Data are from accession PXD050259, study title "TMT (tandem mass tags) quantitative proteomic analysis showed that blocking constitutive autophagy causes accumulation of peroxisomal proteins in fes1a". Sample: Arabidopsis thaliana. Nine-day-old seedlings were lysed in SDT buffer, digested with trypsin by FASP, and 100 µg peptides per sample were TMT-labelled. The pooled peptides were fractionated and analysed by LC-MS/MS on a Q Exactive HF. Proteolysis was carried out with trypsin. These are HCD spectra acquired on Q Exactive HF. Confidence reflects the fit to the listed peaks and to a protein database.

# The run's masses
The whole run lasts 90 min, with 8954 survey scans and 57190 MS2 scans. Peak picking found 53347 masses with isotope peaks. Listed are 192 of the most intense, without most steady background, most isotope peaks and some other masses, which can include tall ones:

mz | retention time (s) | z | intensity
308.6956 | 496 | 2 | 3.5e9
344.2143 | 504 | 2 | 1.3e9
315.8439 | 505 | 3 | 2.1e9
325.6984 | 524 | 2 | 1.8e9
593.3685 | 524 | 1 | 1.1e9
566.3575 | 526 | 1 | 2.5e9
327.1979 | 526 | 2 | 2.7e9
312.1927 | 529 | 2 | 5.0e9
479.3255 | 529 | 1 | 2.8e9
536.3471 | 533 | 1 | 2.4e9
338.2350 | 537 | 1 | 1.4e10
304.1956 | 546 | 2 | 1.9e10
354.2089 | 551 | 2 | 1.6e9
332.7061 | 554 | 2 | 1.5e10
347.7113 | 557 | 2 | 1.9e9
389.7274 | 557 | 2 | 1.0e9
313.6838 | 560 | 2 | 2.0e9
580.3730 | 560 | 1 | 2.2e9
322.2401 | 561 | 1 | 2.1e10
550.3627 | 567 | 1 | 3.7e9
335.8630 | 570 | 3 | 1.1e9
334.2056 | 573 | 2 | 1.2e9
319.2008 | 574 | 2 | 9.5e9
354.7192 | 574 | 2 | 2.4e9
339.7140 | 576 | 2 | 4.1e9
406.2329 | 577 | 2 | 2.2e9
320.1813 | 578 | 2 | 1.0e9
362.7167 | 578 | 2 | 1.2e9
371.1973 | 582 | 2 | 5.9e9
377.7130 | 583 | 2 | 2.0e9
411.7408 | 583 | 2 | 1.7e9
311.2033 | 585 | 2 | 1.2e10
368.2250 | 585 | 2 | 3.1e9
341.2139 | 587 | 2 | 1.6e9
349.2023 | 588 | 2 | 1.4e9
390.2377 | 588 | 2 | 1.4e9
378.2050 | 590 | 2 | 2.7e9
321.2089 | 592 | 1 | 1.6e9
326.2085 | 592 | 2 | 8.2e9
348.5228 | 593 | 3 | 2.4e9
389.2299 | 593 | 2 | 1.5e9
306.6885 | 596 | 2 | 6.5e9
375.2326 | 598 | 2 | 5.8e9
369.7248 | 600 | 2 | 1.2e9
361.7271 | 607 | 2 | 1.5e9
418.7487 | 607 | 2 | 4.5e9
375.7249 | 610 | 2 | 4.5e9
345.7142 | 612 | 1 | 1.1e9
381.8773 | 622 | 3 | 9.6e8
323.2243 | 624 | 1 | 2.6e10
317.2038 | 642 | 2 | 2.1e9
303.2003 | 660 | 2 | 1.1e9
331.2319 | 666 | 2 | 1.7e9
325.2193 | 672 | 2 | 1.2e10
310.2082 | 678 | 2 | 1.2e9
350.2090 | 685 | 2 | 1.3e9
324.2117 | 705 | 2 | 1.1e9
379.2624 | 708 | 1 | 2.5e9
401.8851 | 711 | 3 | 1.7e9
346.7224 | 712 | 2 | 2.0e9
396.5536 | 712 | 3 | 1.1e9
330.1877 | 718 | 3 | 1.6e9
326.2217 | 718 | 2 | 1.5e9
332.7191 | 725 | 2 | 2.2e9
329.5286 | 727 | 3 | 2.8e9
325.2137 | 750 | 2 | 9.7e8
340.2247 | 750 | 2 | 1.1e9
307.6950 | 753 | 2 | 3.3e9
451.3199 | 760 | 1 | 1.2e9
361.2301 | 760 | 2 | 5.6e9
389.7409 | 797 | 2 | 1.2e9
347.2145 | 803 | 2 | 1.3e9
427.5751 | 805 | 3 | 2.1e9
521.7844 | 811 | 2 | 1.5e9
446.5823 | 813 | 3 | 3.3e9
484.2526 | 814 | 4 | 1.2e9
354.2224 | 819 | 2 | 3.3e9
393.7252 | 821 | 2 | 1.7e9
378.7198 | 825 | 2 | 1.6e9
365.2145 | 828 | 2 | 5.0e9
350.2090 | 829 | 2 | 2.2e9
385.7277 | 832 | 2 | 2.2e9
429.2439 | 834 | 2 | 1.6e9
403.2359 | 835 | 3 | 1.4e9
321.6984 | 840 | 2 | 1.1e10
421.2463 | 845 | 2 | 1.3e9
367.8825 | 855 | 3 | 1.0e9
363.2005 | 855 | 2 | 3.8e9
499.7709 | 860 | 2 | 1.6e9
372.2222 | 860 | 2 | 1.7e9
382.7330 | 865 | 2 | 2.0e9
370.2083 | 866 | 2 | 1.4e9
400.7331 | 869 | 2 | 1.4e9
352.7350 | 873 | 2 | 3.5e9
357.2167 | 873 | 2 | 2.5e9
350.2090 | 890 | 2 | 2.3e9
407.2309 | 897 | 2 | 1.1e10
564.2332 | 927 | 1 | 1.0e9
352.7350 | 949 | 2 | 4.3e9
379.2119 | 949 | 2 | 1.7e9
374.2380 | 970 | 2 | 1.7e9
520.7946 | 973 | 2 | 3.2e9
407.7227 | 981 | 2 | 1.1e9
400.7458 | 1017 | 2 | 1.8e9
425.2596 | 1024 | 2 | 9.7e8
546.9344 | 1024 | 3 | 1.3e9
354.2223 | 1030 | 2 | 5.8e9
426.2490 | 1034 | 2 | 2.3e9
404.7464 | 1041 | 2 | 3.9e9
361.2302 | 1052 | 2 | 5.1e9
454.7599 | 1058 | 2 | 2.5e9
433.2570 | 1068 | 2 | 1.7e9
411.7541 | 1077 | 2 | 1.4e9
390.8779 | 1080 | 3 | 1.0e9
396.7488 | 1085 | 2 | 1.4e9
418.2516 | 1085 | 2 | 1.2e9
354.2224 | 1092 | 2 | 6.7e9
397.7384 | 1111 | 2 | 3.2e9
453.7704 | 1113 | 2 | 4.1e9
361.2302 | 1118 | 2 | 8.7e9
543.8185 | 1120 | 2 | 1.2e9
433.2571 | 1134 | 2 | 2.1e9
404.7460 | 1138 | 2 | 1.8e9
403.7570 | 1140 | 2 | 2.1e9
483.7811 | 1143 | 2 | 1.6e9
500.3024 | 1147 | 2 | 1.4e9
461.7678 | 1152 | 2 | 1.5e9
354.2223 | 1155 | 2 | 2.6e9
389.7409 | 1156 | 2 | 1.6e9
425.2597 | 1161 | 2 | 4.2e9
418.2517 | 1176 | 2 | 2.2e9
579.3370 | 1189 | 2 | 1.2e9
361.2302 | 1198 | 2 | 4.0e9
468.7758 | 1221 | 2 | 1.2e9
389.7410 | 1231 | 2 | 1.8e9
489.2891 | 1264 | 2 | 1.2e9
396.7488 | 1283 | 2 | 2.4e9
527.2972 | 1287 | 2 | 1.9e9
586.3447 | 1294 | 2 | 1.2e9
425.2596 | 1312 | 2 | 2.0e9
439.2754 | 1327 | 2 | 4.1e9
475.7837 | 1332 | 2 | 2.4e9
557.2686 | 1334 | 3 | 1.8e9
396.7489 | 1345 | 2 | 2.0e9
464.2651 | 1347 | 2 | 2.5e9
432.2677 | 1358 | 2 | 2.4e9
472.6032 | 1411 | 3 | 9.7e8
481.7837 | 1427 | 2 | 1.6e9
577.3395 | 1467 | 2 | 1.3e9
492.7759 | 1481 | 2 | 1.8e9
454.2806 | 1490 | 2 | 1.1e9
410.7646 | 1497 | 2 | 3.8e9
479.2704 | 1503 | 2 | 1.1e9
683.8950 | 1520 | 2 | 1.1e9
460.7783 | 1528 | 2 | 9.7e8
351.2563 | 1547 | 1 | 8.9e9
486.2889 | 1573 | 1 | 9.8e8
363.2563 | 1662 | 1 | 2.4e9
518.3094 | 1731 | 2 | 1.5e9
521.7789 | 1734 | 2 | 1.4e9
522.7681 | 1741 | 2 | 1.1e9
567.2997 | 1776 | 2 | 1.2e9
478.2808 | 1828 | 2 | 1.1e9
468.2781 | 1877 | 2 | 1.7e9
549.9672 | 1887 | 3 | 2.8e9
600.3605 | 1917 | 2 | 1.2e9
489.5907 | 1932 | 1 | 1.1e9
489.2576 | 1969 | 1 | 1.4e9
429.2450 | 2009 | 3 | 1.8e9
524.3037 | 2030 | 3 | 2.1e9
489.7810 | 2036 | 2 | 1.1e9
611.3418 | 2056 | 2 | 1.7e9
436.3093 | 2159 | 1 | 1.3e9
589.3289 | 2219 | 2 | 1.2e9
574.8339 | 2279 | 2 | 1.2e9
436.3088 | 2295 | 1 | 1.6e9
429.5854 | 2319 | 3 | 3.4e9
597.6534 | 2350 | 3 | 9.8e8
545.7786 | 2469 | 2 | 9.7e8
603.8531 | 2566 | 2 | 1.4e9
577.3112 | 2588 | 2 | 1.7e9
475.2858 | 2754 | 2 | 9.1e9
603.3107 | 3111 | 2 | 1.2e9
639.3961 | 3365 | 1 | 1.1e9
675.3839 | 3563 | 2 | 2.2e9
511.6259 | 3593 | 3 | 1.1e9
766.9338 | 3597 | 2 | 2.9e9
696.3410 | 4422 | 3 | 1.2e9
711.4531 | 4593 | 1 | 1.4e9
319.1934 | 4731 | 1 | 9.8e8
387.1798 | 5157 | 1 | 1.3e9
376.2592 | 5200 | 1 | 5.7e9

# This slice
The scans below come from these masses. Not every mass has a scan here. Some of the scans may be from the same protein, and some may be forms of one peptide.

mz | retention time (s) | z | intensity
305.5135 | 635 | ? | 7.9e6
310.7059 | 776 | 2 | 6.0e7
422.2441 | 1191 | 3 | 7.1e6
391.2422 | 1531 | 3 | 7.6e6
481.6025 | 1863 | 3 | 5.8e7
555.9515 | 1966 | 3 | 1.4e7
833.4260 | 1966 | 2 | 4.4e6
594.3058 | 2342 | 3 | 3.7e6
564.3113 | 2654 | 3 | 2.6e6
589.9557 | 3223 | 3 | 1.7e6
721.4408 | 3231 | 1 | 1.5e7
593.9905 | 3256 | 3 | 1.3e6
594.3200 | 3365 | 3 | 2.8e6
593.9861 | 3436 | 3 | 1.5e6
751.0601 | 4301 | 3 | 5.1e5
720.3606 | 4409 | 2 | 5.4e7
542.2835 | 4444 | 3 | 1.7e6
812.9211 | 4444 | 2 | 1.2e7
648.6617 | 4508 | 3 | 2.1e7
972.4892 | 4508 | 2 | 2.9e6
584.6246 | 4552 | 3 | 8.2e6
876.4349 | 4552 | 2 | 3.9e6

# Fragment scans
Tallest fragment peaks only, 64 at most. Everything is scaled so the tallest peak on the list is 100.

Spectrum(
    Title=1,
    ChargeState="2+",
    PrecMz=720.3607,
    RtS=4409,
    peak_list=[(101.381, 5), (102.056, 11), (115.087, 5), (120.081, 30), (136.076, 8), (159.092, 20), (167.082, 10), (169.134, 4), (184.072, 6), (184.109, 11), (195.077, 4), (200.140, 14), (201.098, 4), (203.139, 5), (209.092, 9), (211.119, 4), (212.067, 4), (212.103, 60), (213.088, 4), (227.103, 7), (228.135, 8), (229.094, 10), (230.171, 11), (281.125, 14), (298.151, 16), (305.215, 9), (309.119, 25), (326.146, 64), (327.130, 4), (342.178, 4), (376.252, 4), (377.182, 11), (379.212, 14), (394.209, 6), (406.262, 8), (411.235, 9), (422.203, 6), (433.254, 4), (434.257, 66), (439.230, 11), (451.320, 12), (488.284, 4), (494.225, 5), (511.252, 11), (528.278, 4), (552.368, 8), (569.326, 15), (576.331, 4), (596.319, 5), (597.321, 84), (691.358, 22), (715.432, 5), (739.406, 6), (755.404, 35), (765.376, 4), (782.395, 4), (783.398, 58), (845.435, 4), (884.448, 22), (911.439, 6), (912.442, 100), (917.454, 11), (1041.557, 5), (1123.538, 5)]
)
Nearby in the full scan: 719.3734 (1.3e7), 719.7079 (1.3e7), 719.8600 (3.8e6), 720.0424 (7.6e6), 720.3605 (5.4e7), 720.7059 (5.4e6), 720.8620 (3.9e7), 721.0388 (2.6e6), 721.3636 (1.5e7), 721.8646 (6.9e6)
Proposed sequence: (+304.21)-EYWEPNNLA [high, 98%]
Labelled peaks: b4 at 912.442, b2 at 597.321, b1 at 434.257, PNN internal at 326.146, PN internal at 212.103, b3 at 783.398, a3 at 755.404, a4 at 884.448, immonium W at 159.092, a2 at 569.326, NL-CO internal at 200.140, PNNL internal at 439.230, immonium E at 102.056, y5-NH3 at 511.252, PN-CO internal at 184.109, NN internal at 229.094, tag ion at 305.215, EP-H2O internal at 209.092, a1 at 406.262, immonium Y at 136.076, NL internal at 228.135, EP internal at 227.103, y2 at 203.139, b6 at 1123.538, NNL internal at 342.178, y5 at 528.278, NN-CO internal at 201.098

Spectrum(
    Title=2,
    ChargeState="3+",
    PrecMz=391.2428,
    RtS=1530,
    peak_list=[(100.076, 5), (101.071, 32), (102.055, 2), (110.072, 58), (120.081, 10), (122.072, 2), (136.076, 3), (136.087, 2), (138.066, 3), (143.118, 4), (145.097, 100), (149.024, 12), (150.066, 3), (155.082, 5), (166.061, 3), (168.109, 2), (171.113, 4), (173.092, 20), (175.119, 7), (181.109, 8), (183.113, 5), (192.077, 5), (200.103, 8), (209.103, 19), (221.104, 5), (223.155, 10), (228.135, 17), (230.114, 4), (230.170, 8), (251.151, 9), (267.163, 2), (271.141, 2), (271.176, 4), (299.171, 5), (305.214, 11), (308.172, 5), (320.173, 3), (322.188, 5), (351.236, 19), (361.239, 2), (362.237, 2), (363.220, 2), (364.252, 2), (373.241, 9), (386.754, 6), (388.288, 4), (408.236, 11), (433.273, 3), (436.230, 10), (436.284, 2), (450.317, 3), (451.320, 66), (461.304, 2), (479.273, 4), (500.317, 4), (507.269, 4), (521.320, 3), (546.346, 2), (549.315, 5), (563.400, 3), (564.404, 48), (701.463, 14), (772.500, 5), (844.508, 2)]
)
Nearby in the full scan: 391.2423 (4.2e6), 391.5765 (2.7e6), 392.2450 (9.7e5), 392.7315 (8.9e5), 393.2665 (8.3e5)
Proposed sequence: TAGAVAHLK(+304.21) [high, 99%]
Labelled peaks: a2 at 145.097, y1 at 451.320, immonium H at 110.072, y2 at 564.404, b2 at 173.092, AH internal at 209.103, y3 2+ at 351.236, GAV internal at 228.135, y3 at 701.463, tag ion at 305.214, HL-CO internal at 223.155, HL internal at 251.151, AGA internal at 200.103, AH-CO internal at 181.109, y4 2+ at 386.754, y4 at 772.500, b2-H2O at 155.082, VAH internal at 308.172, AGAV internal at 299.171, AHL internal at 322.188, b3 at 230.114, AV-CO internal at 143.118, y7 2+ at 500.317, AV internal at 171.113, y5 2+ at 436.284

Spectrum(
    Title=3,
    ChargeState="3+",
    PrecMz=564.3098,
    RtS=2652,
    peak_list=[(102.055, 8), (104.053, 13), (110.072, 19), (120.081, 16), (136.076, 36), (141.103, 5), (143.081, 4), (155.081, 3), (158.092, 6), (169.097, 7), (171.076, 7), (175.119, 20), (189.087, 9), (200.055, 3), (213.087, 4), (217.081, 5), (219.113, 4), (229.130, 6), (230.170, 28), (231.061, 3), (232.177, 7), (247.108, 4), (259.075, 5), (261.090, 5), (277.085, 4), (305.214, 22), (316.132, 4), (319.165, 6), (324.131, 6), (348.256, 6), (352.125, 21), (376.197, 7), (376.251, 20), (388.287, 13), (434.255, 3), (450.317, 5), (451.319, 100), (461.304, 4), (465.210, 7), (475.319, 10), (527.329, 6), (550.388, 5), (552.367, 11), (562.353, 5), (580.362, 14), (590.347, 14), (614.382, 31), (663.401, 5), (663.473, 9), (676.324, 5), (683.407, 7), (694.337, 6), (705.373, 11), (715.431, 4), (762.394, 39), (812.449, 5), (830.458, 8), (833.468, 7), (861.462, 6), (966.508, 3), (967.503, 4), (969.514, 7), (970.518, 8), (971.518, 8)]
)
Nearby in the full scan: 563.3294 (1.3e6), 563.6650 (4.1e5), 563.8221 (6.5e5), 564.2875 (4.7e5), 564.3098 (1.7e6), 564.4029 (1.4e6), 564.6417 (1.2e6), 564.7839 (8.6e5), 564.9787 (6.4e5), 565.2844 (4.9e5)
Proposed sequence: (+304.21)-AVDDGVN(+0.98)TYK(+304.21) [fairly high, 90%]
Labelled peaks: y1 at 451.319, b5 at 762.394, immonium Y at 136.076, y2 at 614.382, tag ion at 305.214, b1 at 376.251, b3 at 590.347, b4 at 705.373, b2 at 475.319, N(+0.98)T-CO internal at 189.087, y4 at 830.458, a6 at 833.468, y6-NH3 at 969.514, a1 at 348.256, b6 at 861.462, y4-H2O at 812.449, N(+0.98)T internal at 217.081, a3 at 562.353, y3 at 715.431, DD internal at 231.061

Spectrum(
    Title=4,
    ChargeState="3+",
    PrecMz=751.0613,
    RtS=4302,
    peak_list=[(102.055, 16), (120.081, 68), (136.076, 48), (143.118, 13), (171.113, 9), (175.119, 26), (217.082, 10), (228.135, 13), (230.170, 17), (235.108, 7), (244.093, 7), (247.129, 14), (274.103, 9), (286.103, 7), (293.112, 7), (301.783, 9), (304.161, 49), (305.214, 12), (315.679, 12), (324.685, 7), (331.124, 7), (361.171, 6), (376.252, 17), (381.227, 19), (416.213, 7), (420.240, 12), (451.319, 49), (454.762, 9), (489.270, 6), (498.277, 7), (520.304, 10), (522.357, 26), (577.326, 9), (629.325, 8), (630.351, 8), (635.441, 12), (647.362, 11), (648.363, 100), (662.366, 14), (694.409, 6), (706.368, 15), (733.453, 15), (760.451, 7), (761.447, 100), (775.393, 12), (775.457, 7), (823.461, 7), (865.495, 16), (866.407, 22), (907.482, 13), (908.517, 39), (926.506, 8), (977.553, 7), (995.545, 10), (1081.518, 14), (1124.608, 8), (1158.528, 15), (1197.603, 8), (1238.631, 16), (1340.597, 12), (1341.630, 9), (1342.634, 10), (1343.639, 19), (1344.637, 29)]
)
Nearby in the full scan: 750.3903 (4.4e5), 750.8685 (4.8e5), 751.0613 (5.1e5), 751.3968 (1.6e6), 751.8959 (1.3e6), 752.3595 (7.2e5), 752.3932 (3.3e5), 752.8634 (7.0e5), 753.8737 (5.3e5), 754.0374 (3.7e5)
Proposed sequence: (+304.21)-TGNEC(+57.02)YELLN(+0.98)DLAK(+304.21) as its M+2 isotope [medium, 75%]; alternatively other [very low, 25%]
Labelled peaks: y1 at 451.319, immonium Y at 136.076, y2 at 522.357, b5 at 866.407, y5 at 865.495, immonium E at 102.055, b4 at 706.368, tag ion at 305.214, y3 at 635.441, b3 at 577.326

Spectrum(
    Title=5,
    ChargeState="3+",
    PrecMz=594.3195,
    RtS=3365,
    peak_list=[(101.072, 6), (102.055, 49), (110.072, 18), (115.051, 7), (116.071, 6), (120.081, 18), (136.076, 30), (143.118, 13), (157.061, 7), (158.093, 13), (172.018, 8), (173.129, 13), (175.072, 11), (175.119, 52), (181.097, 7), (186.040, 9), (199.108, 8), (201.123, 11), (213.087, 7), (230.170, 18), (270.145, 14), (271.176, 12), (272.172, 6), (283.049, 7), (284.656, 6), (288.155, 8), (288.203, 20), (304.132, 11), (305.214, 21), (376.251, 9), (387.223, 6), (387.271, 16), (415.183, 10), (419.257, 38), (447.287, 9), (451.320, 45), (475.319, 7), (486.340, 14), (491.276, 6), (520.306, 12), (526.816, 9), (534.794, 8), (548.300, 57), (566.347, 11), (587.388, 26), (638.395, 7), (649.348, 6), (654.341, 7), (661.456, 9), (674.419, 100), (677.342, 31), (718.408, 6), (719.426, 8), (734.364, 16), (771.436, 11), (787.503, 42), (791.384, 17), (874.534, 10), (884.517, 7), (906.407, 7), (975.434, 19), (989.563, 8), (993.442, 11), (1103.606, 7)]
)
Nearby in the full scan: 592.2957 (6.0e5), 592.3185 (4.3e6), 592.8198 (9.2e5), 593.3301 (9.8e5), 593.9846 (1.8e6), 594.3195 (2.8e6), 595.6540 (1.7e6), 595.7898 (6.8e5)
Proposed sequence: (+304.21)-NEEGGN(+0.98)SISTVVLR as its M+1 isotope [fairly high, 90%]
Labelled peaks: y6 at 674.419, b2 at 548.300, y1 at 175.119, immonium E at 102.055, y7 at 787.503, b1 at 419.257, b3 at 677.342, y5 at 587.388, tag ion at 305.214, y2 at 288.203, b7-H2O at 975.434, b5 at 791.384, b4 at 734.364, y3 at 387.271, y4 at 486.340, SIS-H2O internal at 270.145, SI-CO internal at 173.129, y1-NH3 at 158.093, a2 at 520.306, y2-NH3 at 271.176, b7 at 993.442, SI internal at 201.123, y8 at 874.534, SIS internal at 288.155, y9 at 989.563, y11 at 1103.606, b6 at 906.407, GG internal at 115.051, STVV internal at 387.223, a3 at 649.348

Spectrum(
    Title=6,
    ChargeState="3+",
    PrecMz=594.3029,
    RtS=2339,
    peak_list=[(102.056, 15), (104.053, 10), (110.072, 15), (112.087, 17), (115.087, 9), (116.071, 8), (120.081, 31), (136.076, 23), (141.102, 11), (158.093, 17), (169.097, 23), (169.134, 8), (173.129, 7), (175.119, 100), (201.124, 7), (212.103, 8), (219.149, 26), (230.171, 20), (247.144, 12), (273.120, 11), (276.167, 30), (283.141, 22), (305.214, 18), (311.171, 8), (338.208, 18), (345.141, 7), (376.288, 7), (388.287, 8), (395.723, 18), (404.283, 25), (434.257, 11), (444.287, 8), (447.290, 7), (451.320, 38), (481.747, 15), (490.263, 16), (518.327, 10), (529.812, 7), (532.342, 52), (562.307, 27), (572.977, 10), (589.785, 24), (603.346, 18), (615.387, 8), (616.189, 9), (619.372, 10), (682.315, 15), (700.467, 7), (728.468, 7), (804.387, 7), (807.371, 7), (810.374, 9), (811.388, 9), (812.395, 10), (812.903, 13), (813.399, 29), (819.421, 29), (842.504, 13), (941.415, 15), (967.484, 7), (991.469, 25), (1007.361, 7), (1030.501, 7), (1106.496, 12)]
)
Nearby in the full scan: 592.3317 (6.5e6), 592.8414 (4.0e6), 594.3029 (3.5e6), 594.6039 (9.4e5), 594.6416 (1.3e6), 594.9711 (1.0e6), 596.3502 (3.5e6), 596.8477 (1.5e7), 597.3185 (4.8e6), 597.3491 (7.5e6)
Proposed sequence: (+304.21)-RVDDGDSEISLDR [high, 99%]
Labelled peaks: y1 at 175.119, y7 at 819.421, y9 at 991.469, b8 2+ at 589.785, y5 at 603.346, tag ion at 305.214, b3 2+ at 338.208, b4 2+ at 395.723, y1-NH3 at 158.093, immonium R-NH3 at 112.087, y4 at 490.263, immonium E at 102.056, b6 2+ at 481.747, y10 at 1106.496, y2-NH3 at 273.120

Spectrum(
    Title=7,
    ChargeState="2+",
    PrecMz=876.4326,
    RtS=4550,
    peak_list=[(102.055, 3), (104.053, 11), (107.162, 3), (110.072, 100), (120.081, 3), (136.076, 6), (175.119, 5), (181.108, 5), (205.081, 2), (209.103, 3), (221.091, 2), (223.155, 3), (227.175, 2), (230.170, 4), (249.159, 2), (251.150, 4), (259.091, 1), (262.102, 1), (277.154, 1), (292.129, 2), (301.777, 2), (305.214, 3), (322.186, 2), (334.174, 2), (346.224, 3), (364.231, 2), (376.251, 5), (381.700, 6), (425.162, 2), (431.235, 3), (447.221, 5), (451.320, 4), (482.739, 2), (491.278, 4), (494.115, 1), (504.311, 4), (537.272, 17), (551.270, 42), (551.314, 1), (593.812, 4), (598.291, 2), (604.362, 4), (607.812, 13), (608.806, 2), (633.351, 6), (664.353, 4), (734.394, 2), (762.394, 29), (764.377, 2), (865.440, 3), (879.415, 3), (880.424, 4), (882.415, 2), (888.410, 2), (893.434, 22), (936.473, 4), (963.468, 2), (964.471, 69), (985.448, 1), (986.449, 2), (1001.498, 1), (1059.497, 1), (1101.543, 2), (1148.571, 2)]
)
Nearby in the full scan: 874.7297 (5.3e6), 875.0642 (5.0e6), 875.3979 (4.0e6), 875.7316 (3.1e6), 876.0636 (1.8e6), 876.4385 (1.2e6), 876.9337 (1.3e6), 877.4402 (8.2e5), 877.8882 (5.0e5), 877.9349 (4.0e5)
Proposed sequence: (+304.21)-AQEEMAHLLYGAD [high, 99%]
Labelled peaks: immonium H at 110.072, b6 at 964.471, b7 2+ at 551.270, b4 at 762.394, b5 at 893.434, b8 2+ at 607.812, immonium M at 104.053, b3 at 633.351, immonium Y at 136.076, b1 at 376.251, AH-CO internal at 181.108, HL internal at 251.150, b9 2+ at 664.353, b2 at 504.311, a6 at 936.473, HL-CO internal at 223.155, tag ion at 305.214, immonium E at 102.055, a5 at 865.440, AH internal at 209.103, LL internal at 227.175, YGA internal at 292.129, AHL internal at 322.186, LY-CO internal at 249.159, HLL internal at 364.231, y2 at 205.081, YG internal at 221.091, LYG internal at 334.174, y4 at 425.162, LY internal at 277.154, y3 at 262.102, EE internal at 259.091

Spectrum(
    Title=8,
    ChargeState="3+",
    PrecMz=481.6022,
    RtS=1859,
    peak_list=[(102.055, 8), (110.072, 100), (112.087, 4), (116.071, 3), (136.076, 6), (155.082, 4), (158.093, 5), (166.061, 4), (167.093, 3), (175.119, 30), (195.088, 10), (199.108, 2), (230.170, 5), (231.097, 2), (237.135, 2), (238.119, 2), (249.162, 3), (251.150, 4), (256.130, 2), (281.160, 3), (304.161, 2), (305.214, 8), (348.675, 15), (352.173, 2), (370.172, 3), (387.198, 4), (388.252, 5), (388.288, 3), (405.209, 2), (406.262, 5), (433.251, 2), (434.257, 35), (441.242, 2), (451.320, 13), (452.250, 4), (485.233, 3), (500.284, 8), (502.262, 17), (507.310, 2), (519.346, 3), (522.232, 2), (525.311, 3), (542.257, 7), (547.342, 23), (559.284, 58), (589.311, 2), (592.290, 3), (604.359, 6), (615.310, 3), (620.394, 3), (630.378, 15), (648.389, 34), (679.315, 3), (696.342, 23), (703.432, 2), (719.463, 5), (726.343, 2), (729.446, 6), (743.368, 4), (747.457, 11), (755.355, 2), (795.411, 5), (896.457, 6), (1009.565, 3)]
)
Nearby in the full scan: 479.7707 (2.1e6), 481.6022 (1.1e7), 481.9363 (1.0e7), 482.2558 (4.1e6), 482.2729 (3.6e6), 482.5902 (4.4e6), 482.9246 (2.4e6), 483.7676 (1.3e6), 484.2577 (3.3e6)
Proposed sequence: (+304.21)-EITVHGPTER [high, 99%]
Labelled peaks: immonium H at 110.072, y5 at 559.284, b1 at 434.257, b3 at 648.389, y1 at 175.119, b2 at 547.342, y6 at 696.342, y4 at 502.262, b3-H2O at 630.378, y6 2+ at 348.675, b4 at 747.457, HG internal at 195.088, immonium E at 102.055, tag ion at 305.214, y5-NH3 at 542.257, b4-H2O at 729.446, y8 at 896.457, a1 at 406.262, a4 at 719.463, y7 at 795.411, y1-NH3 at 158.093, y3-H2O at 387.198, immonium R-NH3 at 112.087, GP internal at 155.082, a3 at 620.394, y6-NH3 at 679.315, y4-NH3 at 485.233, a2 at 519.346, HG-CO internal at 167.093, GPT internal at 256.130, PT internal at 199.108, y3 at 405.209, y2 at 304.161, GPT-H2O internal at 238.119, TE internal at 231.097, VH internal at 237.135

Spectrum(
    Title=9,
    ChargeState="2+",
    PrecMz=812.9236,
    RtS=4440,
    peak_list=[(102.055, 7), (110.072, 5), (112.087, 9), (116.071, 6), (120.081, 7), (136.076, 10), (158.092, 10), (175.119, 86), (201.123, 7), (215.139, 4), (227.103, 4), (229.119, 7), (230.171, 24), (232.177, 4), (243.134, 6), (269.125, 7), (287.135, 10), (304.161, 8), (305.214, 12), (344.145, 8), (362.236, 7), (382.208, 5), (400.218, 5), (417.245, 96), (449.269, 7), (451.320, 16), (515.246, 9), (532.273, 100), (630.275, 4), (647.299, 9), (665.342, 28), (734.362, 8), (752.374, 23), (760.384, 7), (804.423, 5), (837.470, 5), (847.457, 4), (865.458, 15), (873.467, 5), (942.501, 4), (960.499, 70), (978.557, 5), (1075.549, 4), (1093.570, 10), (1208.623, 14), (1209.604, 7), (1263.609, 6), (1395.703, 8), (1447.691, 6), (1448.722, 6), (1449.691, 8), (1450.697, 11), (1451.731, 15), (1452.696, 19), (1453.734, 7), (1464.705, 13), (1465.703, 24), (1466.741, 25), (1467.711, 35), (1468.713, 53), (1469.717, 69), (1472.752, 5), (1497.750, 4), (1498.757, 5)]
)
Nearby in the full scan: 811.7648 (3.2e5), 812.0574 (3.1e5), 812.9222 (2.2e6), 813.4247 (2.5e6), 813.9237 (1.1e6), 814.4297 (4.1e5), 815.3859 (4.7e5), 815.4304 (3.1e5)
Proposed sequence: (+304.21)-GSTDSILDDLER [high, 99%]
Labelled peaks: y4 at 532.273, y3 at 417.245, y1 at 175.119, y8 at 960.499, b4 at 665.342, b5 at 752.374, b6 at 865.458, tag ion at 305.214, y2-NH3 at 287.135, y1-NH3 at 158.092, b8 at 1093.570, y4-NH3 at 515.246, y5 at 647.299, immonium R-NH3 at 112.087, LDD internal at 344.145, b5-H2O at 734.362, y2 at 304.161, SI internal at 201.123, b1 at 362.236, b2 at 449.269, y6 at 760.384, immonium E at 102.055, LD internal at 229.119, LE internal at 243.134, y11 at 1263.609, y3-NH3 at 400.218, y7 at 873.467, LE-CO internal at 215.139, y5-NH3 at 630.275, b8-H2O at 1075.549

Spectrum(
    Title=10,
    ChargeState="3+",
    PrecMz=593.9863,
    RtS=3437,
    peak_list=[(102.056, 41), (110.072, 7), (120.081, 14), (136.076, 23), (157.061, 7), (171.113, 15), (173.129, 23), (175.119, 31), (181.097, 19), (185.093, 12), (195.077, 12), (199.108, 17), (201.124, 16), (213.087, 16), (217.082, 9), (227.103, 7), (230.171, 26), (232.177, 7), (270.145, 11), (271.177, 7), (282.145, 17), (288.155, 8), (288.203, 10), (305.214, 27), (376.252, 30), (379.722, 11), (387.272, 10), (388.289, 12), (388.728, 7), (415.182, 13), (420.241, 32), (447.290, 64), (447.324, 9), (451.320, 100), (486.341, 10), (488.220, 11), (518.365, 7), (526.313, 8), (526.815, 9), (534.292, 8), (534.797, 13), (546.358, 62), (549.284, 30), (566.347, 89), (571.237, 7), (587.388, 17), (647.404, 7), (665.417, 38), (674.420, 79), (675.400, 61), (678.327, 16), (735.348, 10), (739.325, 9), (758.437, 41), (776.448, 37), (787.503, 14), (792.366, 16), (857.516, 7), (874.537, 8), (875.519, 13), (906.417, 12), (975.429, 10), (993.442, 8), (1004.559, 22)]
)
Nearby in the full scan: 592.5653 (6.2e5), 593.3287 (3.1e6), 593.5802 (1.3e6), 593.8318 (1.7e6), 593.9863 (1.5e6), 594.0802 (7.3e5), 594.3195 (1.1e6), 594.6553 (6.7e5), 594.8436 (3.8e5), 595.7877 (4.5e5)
Proposed sequence: (+304.21)-N(+0.98)EEGGNSISTVVLR [high, 99%]
Labelled peaks: y6 at 674.420, immonium E at 102.056, b1 at 420.241, y1 at 175.119, b2 at 549.284, tag ion at 305.214, y5 at 587.388, b3 at 678.327, b5 at 792.366, y7 at 787.503, b6 at 906.417, SIS-H2O internal at 270.145, b4 at 735.348, y3 at 387.272, y4 at 486.341, b7-H2O at 975.429, y2 at 288.203, b7 at 993.442, y8 at 874.537, SIS internal at 288.155, y2-NH3 at 271.177, y8-NH3 at 857.516

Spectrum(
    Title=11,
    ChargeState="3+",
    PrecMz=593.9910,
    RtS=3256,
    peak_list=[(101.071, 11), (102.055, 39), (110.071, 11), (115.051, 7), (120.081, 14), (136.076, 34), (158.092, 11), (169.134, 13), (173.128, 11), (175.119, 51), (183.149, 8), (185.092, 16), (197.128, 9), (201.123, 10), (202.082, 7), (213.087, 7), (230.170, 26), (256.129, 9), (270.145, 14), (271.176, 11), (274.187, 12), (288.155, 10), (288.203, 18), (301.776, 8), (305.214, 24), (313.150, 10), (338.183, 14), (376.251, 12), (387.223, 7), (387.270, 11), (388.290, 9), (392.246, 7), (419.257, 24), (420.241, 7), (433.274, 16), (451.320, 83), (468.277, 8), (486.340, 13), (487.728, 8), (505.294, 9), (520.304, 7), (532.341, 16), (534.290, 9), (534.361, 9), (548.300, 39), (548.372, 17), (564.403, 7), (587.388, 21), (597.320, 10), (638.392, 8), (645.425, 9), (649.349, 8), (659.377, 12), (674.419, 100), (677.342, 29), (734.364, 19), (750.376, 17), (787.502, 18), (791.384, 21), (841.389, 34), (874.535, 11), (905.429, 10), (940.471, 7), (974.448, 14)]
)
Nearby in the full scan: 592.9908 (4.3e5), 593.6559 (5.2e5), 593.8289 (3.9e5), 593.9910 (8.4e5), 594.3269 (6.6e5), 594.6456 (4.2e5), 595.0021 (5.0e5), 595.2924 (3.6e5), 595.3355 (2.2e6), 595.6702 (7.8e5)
Proposed sequence: (+304.21)-NEEGGNSISTVVLR as its M+1 isotope [high, 99%]
Labelled peaks: y6 at 674.419, y1 at 175.119, b2 at 548.300, immonium E at 102.055, b3 at 677.342, tag ion at 305.214, b1 at 419.257, b5 at 791.384, y5 at 587.388, b4 at 734.364, y7 at 787.502, y2 at 288.203, b7-H2O at 974.448, SIS-H2O internal at 270.145, y4 at 486.340, SI-CO internal at 173.128, y2-NH3 at 271.176, y3 at 387.270, y8 at 874.535, y1-NH3 at 158.092, SIS internal at 288.155, b6 at 905.429, SI internal at 201.123, a3 at 649.349, a2 at 520.304, GG internal at 115.051, STVV internal at 387.223, NS internal at 202.082

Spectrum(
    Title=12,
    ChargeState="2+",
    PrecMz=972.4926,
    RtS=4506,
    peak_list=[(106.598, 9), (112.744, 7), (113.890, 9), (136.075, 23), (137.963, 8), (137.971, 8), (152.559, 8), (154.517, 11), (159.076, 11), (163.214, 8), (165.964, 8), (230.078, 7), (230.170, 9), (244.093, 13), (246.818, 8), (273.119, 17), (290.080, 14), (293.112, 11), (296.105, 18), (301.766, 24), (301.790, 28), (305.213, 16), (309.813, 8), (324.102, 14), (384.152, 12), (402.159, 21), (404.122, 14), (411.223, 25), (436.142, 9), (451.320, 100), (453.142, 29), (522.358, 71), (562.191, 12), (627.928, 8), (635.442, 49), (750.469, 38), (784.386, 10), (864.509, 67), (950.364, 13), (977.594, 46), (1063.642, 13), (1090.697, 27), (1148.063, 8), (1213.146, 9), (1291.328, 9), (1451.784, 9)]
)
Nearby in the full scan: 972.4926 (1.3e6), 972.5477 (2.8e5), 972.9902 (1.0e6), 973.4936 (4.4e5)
Proposed sequence: TGNEC(+57.02)YELLNDLAK(+304.21) [high, 99%]
Labelled peaks: y1 at 451.320, y2 at 522.358, y5 at 864.509, y3 at 635.442, y6 at 977.594, y4 at 750.469, EC(+57.02)Y internal at 453.142, immonium Y at 136.075, b4 at 402.159, C(+57.02)Y-CO internal at 296.105, b3 at 273.119, tag ion at 305.213, EC(+57.02) internal at 290.080, NEC(+57.02) internal at 404.122, C(+57.02)Y internal at 324.102, NE internal at 244.093, b8-NH3 at 950.364, b5 at 562.191, b4-H2O at 384.152, YE internal at 293.112, b2 at 159.076, ND internal at 230.078

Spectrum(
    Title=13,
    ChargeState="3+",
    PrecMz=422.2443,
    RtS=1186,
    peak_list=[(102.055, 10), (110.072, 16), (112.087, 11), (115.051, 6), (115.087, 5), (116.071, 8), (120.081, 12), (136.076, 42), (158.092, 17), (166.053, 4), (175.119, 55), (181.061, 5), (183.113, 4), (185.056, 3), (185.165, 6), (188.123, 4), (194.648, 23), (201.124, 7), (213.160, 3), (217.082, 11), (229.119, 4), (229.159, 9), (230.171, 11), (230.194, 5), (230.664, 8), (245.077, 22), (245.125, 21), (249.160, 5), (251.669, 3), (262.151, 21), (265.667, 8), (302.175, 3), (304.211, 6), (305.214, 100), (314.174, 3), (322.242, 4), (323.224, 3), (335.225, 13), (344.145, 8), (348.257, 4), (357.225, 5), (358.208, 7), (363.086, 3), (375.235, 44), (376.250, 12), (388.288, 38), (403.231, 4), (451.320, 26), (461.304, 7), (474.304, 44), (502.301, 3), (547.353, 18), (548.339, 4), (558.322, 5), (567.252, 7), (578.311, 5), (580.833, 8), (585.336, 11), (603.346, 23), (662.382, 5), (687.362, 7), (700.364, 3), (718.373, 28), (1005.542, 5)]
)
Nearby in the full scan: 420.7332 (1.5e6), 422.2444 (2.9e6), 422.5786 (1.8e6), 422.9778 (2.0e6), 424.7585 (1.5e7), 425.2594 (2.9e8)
Proposed sequence: NK(+304.21)DEVISR [high, 99%]
Labelled peaks: tag ion at 305.214, y1 at 175.119, y3 at 375.235, y4 at 474.304, y6 at 718.373, y5 at 603.346, y2-NH3 at 245.125, y2 at 262.151, b2 at 547.353, y1-NH3 at 158.092, y5-H2O at 585.336, immonium R-NH3 at 112.087, immonium E at 102.055, DEV internal at 344.145, b2-NH3 2+ at 265.667, y3-NH3 at 358.208, b3 at 662.382, y3-H2O at 357.225, y3 2+ at 188.123, y5 2+ at 302.175, y6-H2O at 700.364

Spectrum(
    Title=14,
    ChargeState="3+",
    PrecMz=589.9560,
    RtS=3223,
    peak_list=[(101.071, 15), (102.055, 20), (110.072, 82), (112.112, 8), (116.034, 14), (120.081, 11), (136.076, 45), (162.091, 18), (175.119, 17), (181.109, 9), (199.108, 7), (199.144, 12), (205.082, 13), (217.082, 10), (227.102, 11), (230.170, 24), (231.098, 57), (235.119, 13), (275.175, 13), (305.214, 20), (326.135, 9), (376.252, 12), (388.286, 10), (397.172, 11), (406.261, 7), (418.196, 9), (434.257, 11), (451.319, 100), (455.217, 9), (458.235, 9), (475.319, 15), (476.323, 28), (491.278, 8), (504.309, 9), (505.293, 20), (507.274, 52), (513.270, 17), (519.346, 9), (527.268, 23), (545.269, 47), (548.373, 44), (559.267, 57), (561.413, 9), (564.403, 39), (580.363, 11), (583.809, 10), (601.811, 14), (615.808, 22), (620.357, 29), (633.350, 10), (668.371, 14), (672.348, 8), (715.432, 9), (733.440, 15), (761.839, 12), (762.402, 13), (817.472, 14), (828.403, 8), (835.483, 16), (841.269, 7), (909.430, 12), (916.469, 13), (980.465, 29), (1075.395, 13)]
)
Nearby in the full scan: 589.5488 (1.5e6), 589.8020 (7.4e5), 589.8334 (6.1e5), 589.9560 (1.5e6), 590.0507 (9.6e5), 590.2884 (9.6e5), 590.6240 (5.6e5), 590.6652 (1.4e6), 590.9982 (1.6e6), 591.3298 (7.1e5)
Compared with scan 7, this peptide measures about 16.00 Da heavier. Recurring here: scan 7's b1, b2, b3, b4 and y2. Shifted by that mass, divided by the ion's charge: scan 7's b5 to 909.430, b6 to 980.465, b7 2+ to 559.267, b8 2+ to 615.808, b9 2+ to 672.348.
Proposed sequence: (+304.21)-AQEEM(+15.99)AHLLYGAD [high, 99%]
Labelled peaks: immonium H at 110.072, b7 2+ at 559.267, immonium Y at 136.076, b6 at 980.465, b8 2+ at 615.808, tag ion at 305.214, immonium E at 102.055, immonium Q at 101.071, y1-H2O at 116.034, y2 at 205.082, b4 at 762.402, b6-CH4SO at 916.469, b5 at 909.430, b1 at 376.252, b3 at 633.350, b2 at 504.309, b9 2+ at 672.348

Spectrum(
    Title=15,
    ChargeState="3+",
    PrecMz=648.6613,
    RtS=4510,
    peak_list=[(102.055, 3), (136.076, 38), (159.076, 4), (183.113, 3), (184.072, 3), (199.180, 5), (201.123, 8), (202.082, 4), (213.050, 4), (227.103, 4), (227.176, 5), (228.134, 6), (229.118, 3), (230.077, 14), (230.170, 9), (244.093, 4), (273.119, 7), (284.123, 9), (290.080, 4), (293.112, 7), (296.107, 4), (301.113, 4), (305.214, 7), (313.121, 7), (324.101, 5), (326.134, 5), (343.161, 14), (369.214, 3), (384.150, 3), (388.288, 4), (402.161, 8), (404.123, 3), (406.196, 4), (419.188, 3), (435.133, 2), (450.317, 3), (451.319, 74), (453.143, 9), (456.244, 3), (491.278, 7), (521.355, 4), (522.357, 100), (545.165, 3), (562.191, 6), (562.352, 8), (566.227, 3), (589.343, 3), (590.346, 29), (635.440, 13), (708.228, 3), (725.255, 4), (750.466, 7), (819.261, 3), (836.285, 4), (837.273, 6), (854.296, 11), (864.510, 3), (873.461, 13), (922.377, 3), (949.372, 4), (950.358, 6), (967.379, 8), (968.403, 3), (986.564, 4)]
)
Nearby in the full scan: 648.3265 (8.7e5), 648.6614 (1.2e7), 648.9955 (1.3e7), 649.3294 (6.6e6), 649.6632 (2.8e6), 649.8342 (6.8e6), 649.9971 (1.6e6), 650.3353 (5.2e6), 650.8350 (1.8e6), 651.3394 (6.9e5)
Same neutral mass as scan 12, in a different charge state and at about the same time. The peaks in common include scan 12's b3, b4, b5, y1, y2, y3, y4 and y5.
Proposed sequence: TGNEC(+57.02)YELLNDLAK(+304.21) [high, 99%]
Labelled peaks: y2 at 522.357, y1 at 451.319, immonium Y at 136.076, LND internal at 343.161, ND internal at 230.077, y3 at 635.440, b7 at 854.296, EC(+57.02)Y internal at 453.143, DL-CO internal at 201.123, b8 at 967.379, b4 at 402.161, YE internal at 293.112, b3 at 273.119, y4 at 750.466, tag ion at 305.214, b7-NH3 at 837.273, b8-NH3 at 950.358, LN internal at 228.134, b5 at 562.191, LL-CO internal at 199.180, C(+57.02)Y internal at 324.101, LL internal at 227.176, NE internal at 244.093, b7-H2O at 836.285, b6 at 725.255, C(+57.02)Y-CO internal at 296.107, GNE internal at 301.113, YEL internal at 406.196, ND-CO internal at 202.082, b8-H2O at 949.372, b2 at 159.076, EC(+57.02) internal at 290.080, NEC(+57.02) internal at 404.123, immonium E at 102.055, b5-NH3 at 545.165, LLND internal at 456.244, y5 at 864.510, b6-NH3 at 708.228, DL internal at 229.118, b4-H2O at 384.150, C(+57.02)YEL internal at 566.227, EC(+57.02)Y-H2O internal at 435.133

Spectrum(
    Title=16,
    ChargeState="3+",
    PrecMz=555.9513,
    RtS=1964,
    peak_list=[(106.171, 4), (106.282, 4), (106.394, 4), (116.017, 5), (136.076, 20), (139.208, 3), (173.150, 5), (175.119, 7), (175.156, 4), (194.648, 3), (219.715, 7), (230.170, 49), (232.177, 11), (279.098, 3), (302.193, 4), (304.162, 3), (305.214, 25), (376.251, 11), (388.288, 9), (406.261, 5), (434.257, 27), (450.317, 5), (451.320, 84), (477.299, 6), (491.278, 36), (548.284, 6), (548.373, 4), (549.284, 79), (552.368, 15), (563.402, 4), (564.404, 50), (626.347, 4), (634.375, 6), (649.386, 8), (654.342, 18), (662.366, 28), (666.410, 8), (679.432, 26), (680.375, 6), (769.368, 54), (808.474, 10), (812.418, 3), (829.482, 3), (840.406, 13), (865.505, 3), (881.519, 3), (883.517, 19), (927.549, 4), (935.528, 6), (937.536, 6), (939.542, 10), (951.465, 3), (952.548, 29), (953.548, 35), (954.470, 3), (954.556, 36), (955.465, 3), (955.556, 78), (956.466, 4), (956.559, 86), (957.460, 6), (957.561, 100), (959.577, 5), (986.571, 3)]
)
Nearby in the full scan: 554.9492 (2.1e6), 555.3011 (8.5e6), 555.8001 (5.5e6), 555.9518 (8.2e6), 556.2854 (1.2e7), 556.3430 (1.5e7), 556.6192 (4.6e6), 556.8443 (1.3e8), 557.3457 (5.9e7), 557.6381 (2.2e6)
Proposed sequence: (+304.21)-ADYDAC(+57.02)NTK(+304.21) [high, 99%]
Labelled peaks: y1 at 451.320, b4 at 769.368, b2 at 491.278, tag ion at 305.214, immonium Y at 136.076, b3 at 654.342, y2 at 552.368, b5 at 840.406, b1 at 376.251, y3-NH3 at 649.386, y3 at 666.410, a3 at 626.347

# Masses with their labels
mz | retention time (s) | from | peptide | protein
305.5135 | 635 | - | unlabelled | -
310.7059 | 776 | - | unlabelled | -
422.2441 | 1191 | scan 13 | NK(+304.21)DEVISR | CCT8
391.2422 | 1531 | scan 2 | TAGAVAHLK(+304.21) | CCT8
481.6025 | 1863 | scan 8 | (+304.21)-EITVHGPTER | DAPB1
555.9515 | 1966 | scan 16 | (+304.21)-ADYDAC(+57.02)NTK(+304.21) | ENODL2
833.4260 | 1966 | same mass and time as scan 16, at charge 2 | (+304.21)-ADYDAC(+57.02)NTK(+304.21) | ENODL2
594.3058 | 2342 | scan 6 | (+304.21)-RVDDGDSEISLDR | ENODL2
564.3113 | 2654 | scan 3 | (+304.21)-AVDDGVN(+0.98)TYK(+304.21) | CCT8
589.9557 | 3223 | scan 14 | (+304.21)-AQEEM(+15.99)AHLLYGAD | ESM1
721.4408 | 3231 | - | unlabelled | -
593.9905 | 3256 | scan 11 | (+304.21)-NEEGGNSISTVVLR as its M+1 isotope | CCT8
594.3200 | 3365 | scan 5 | (+304.21)-NEEGGN(+0.98)SISTVVLR as its M+1 isotope | CCT8
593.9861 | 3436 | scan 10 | (+304.21)-N(+0.98)EEGGNSISTVVLR | CCT8
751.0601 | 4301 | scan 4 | (+304.21)-TGNEC(+57.02)YELLN(+0.98)DLAK(+304.21) as its M+2 isotope (uncertain) | ESM1, if the peptide is right
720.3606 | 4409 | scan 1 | (+304.21)-EYWEPNNLA | ESM1
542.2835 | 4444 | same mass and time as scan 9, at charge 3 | (+304.21)-GSTDSILDDLER | CCT8
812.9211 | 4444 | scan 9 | (+304.21)-GSTDSILDDLER | CCT8
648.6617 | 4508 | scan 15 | TGNEC(+57.02)YELLNDLAK(+304.21) | ESM1
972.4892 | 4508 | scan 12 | TGNEC(+57.02)YELLNDLAK(+304.21) | ESM1
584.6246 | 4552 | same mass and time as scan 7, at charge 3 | (+304.21)-AQEEMAHLLYGAD | ESM1
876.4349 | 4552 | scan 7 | (+304.21)-AQEEMAHLLYGAD | ESM1

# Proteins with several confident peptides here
- Scans 1, 7, 12, 14 and 15: 3 peptides of GDSL esterase/lipase ESM1 (ESM1, Q9LJG3). These scans cover residues 225-238, 332-344 and 367-375 of its 392 residues. Scan 4 may belong here too.
- Scans 2, 3, 5, 9, 10, 11 and 13: 5 peptides of T-complex protein 1 subunit theta (CCT8, Q94K05). These scans cover residues 158-165, 330-338 and 368-403 of its 549 residues.
- Scans 6 and 16: 2 peptides of Early nodulin-like protein 2 (ENODL2, Q9T076). These scans cover residues 79-87 and 92-104 of its 349 residues.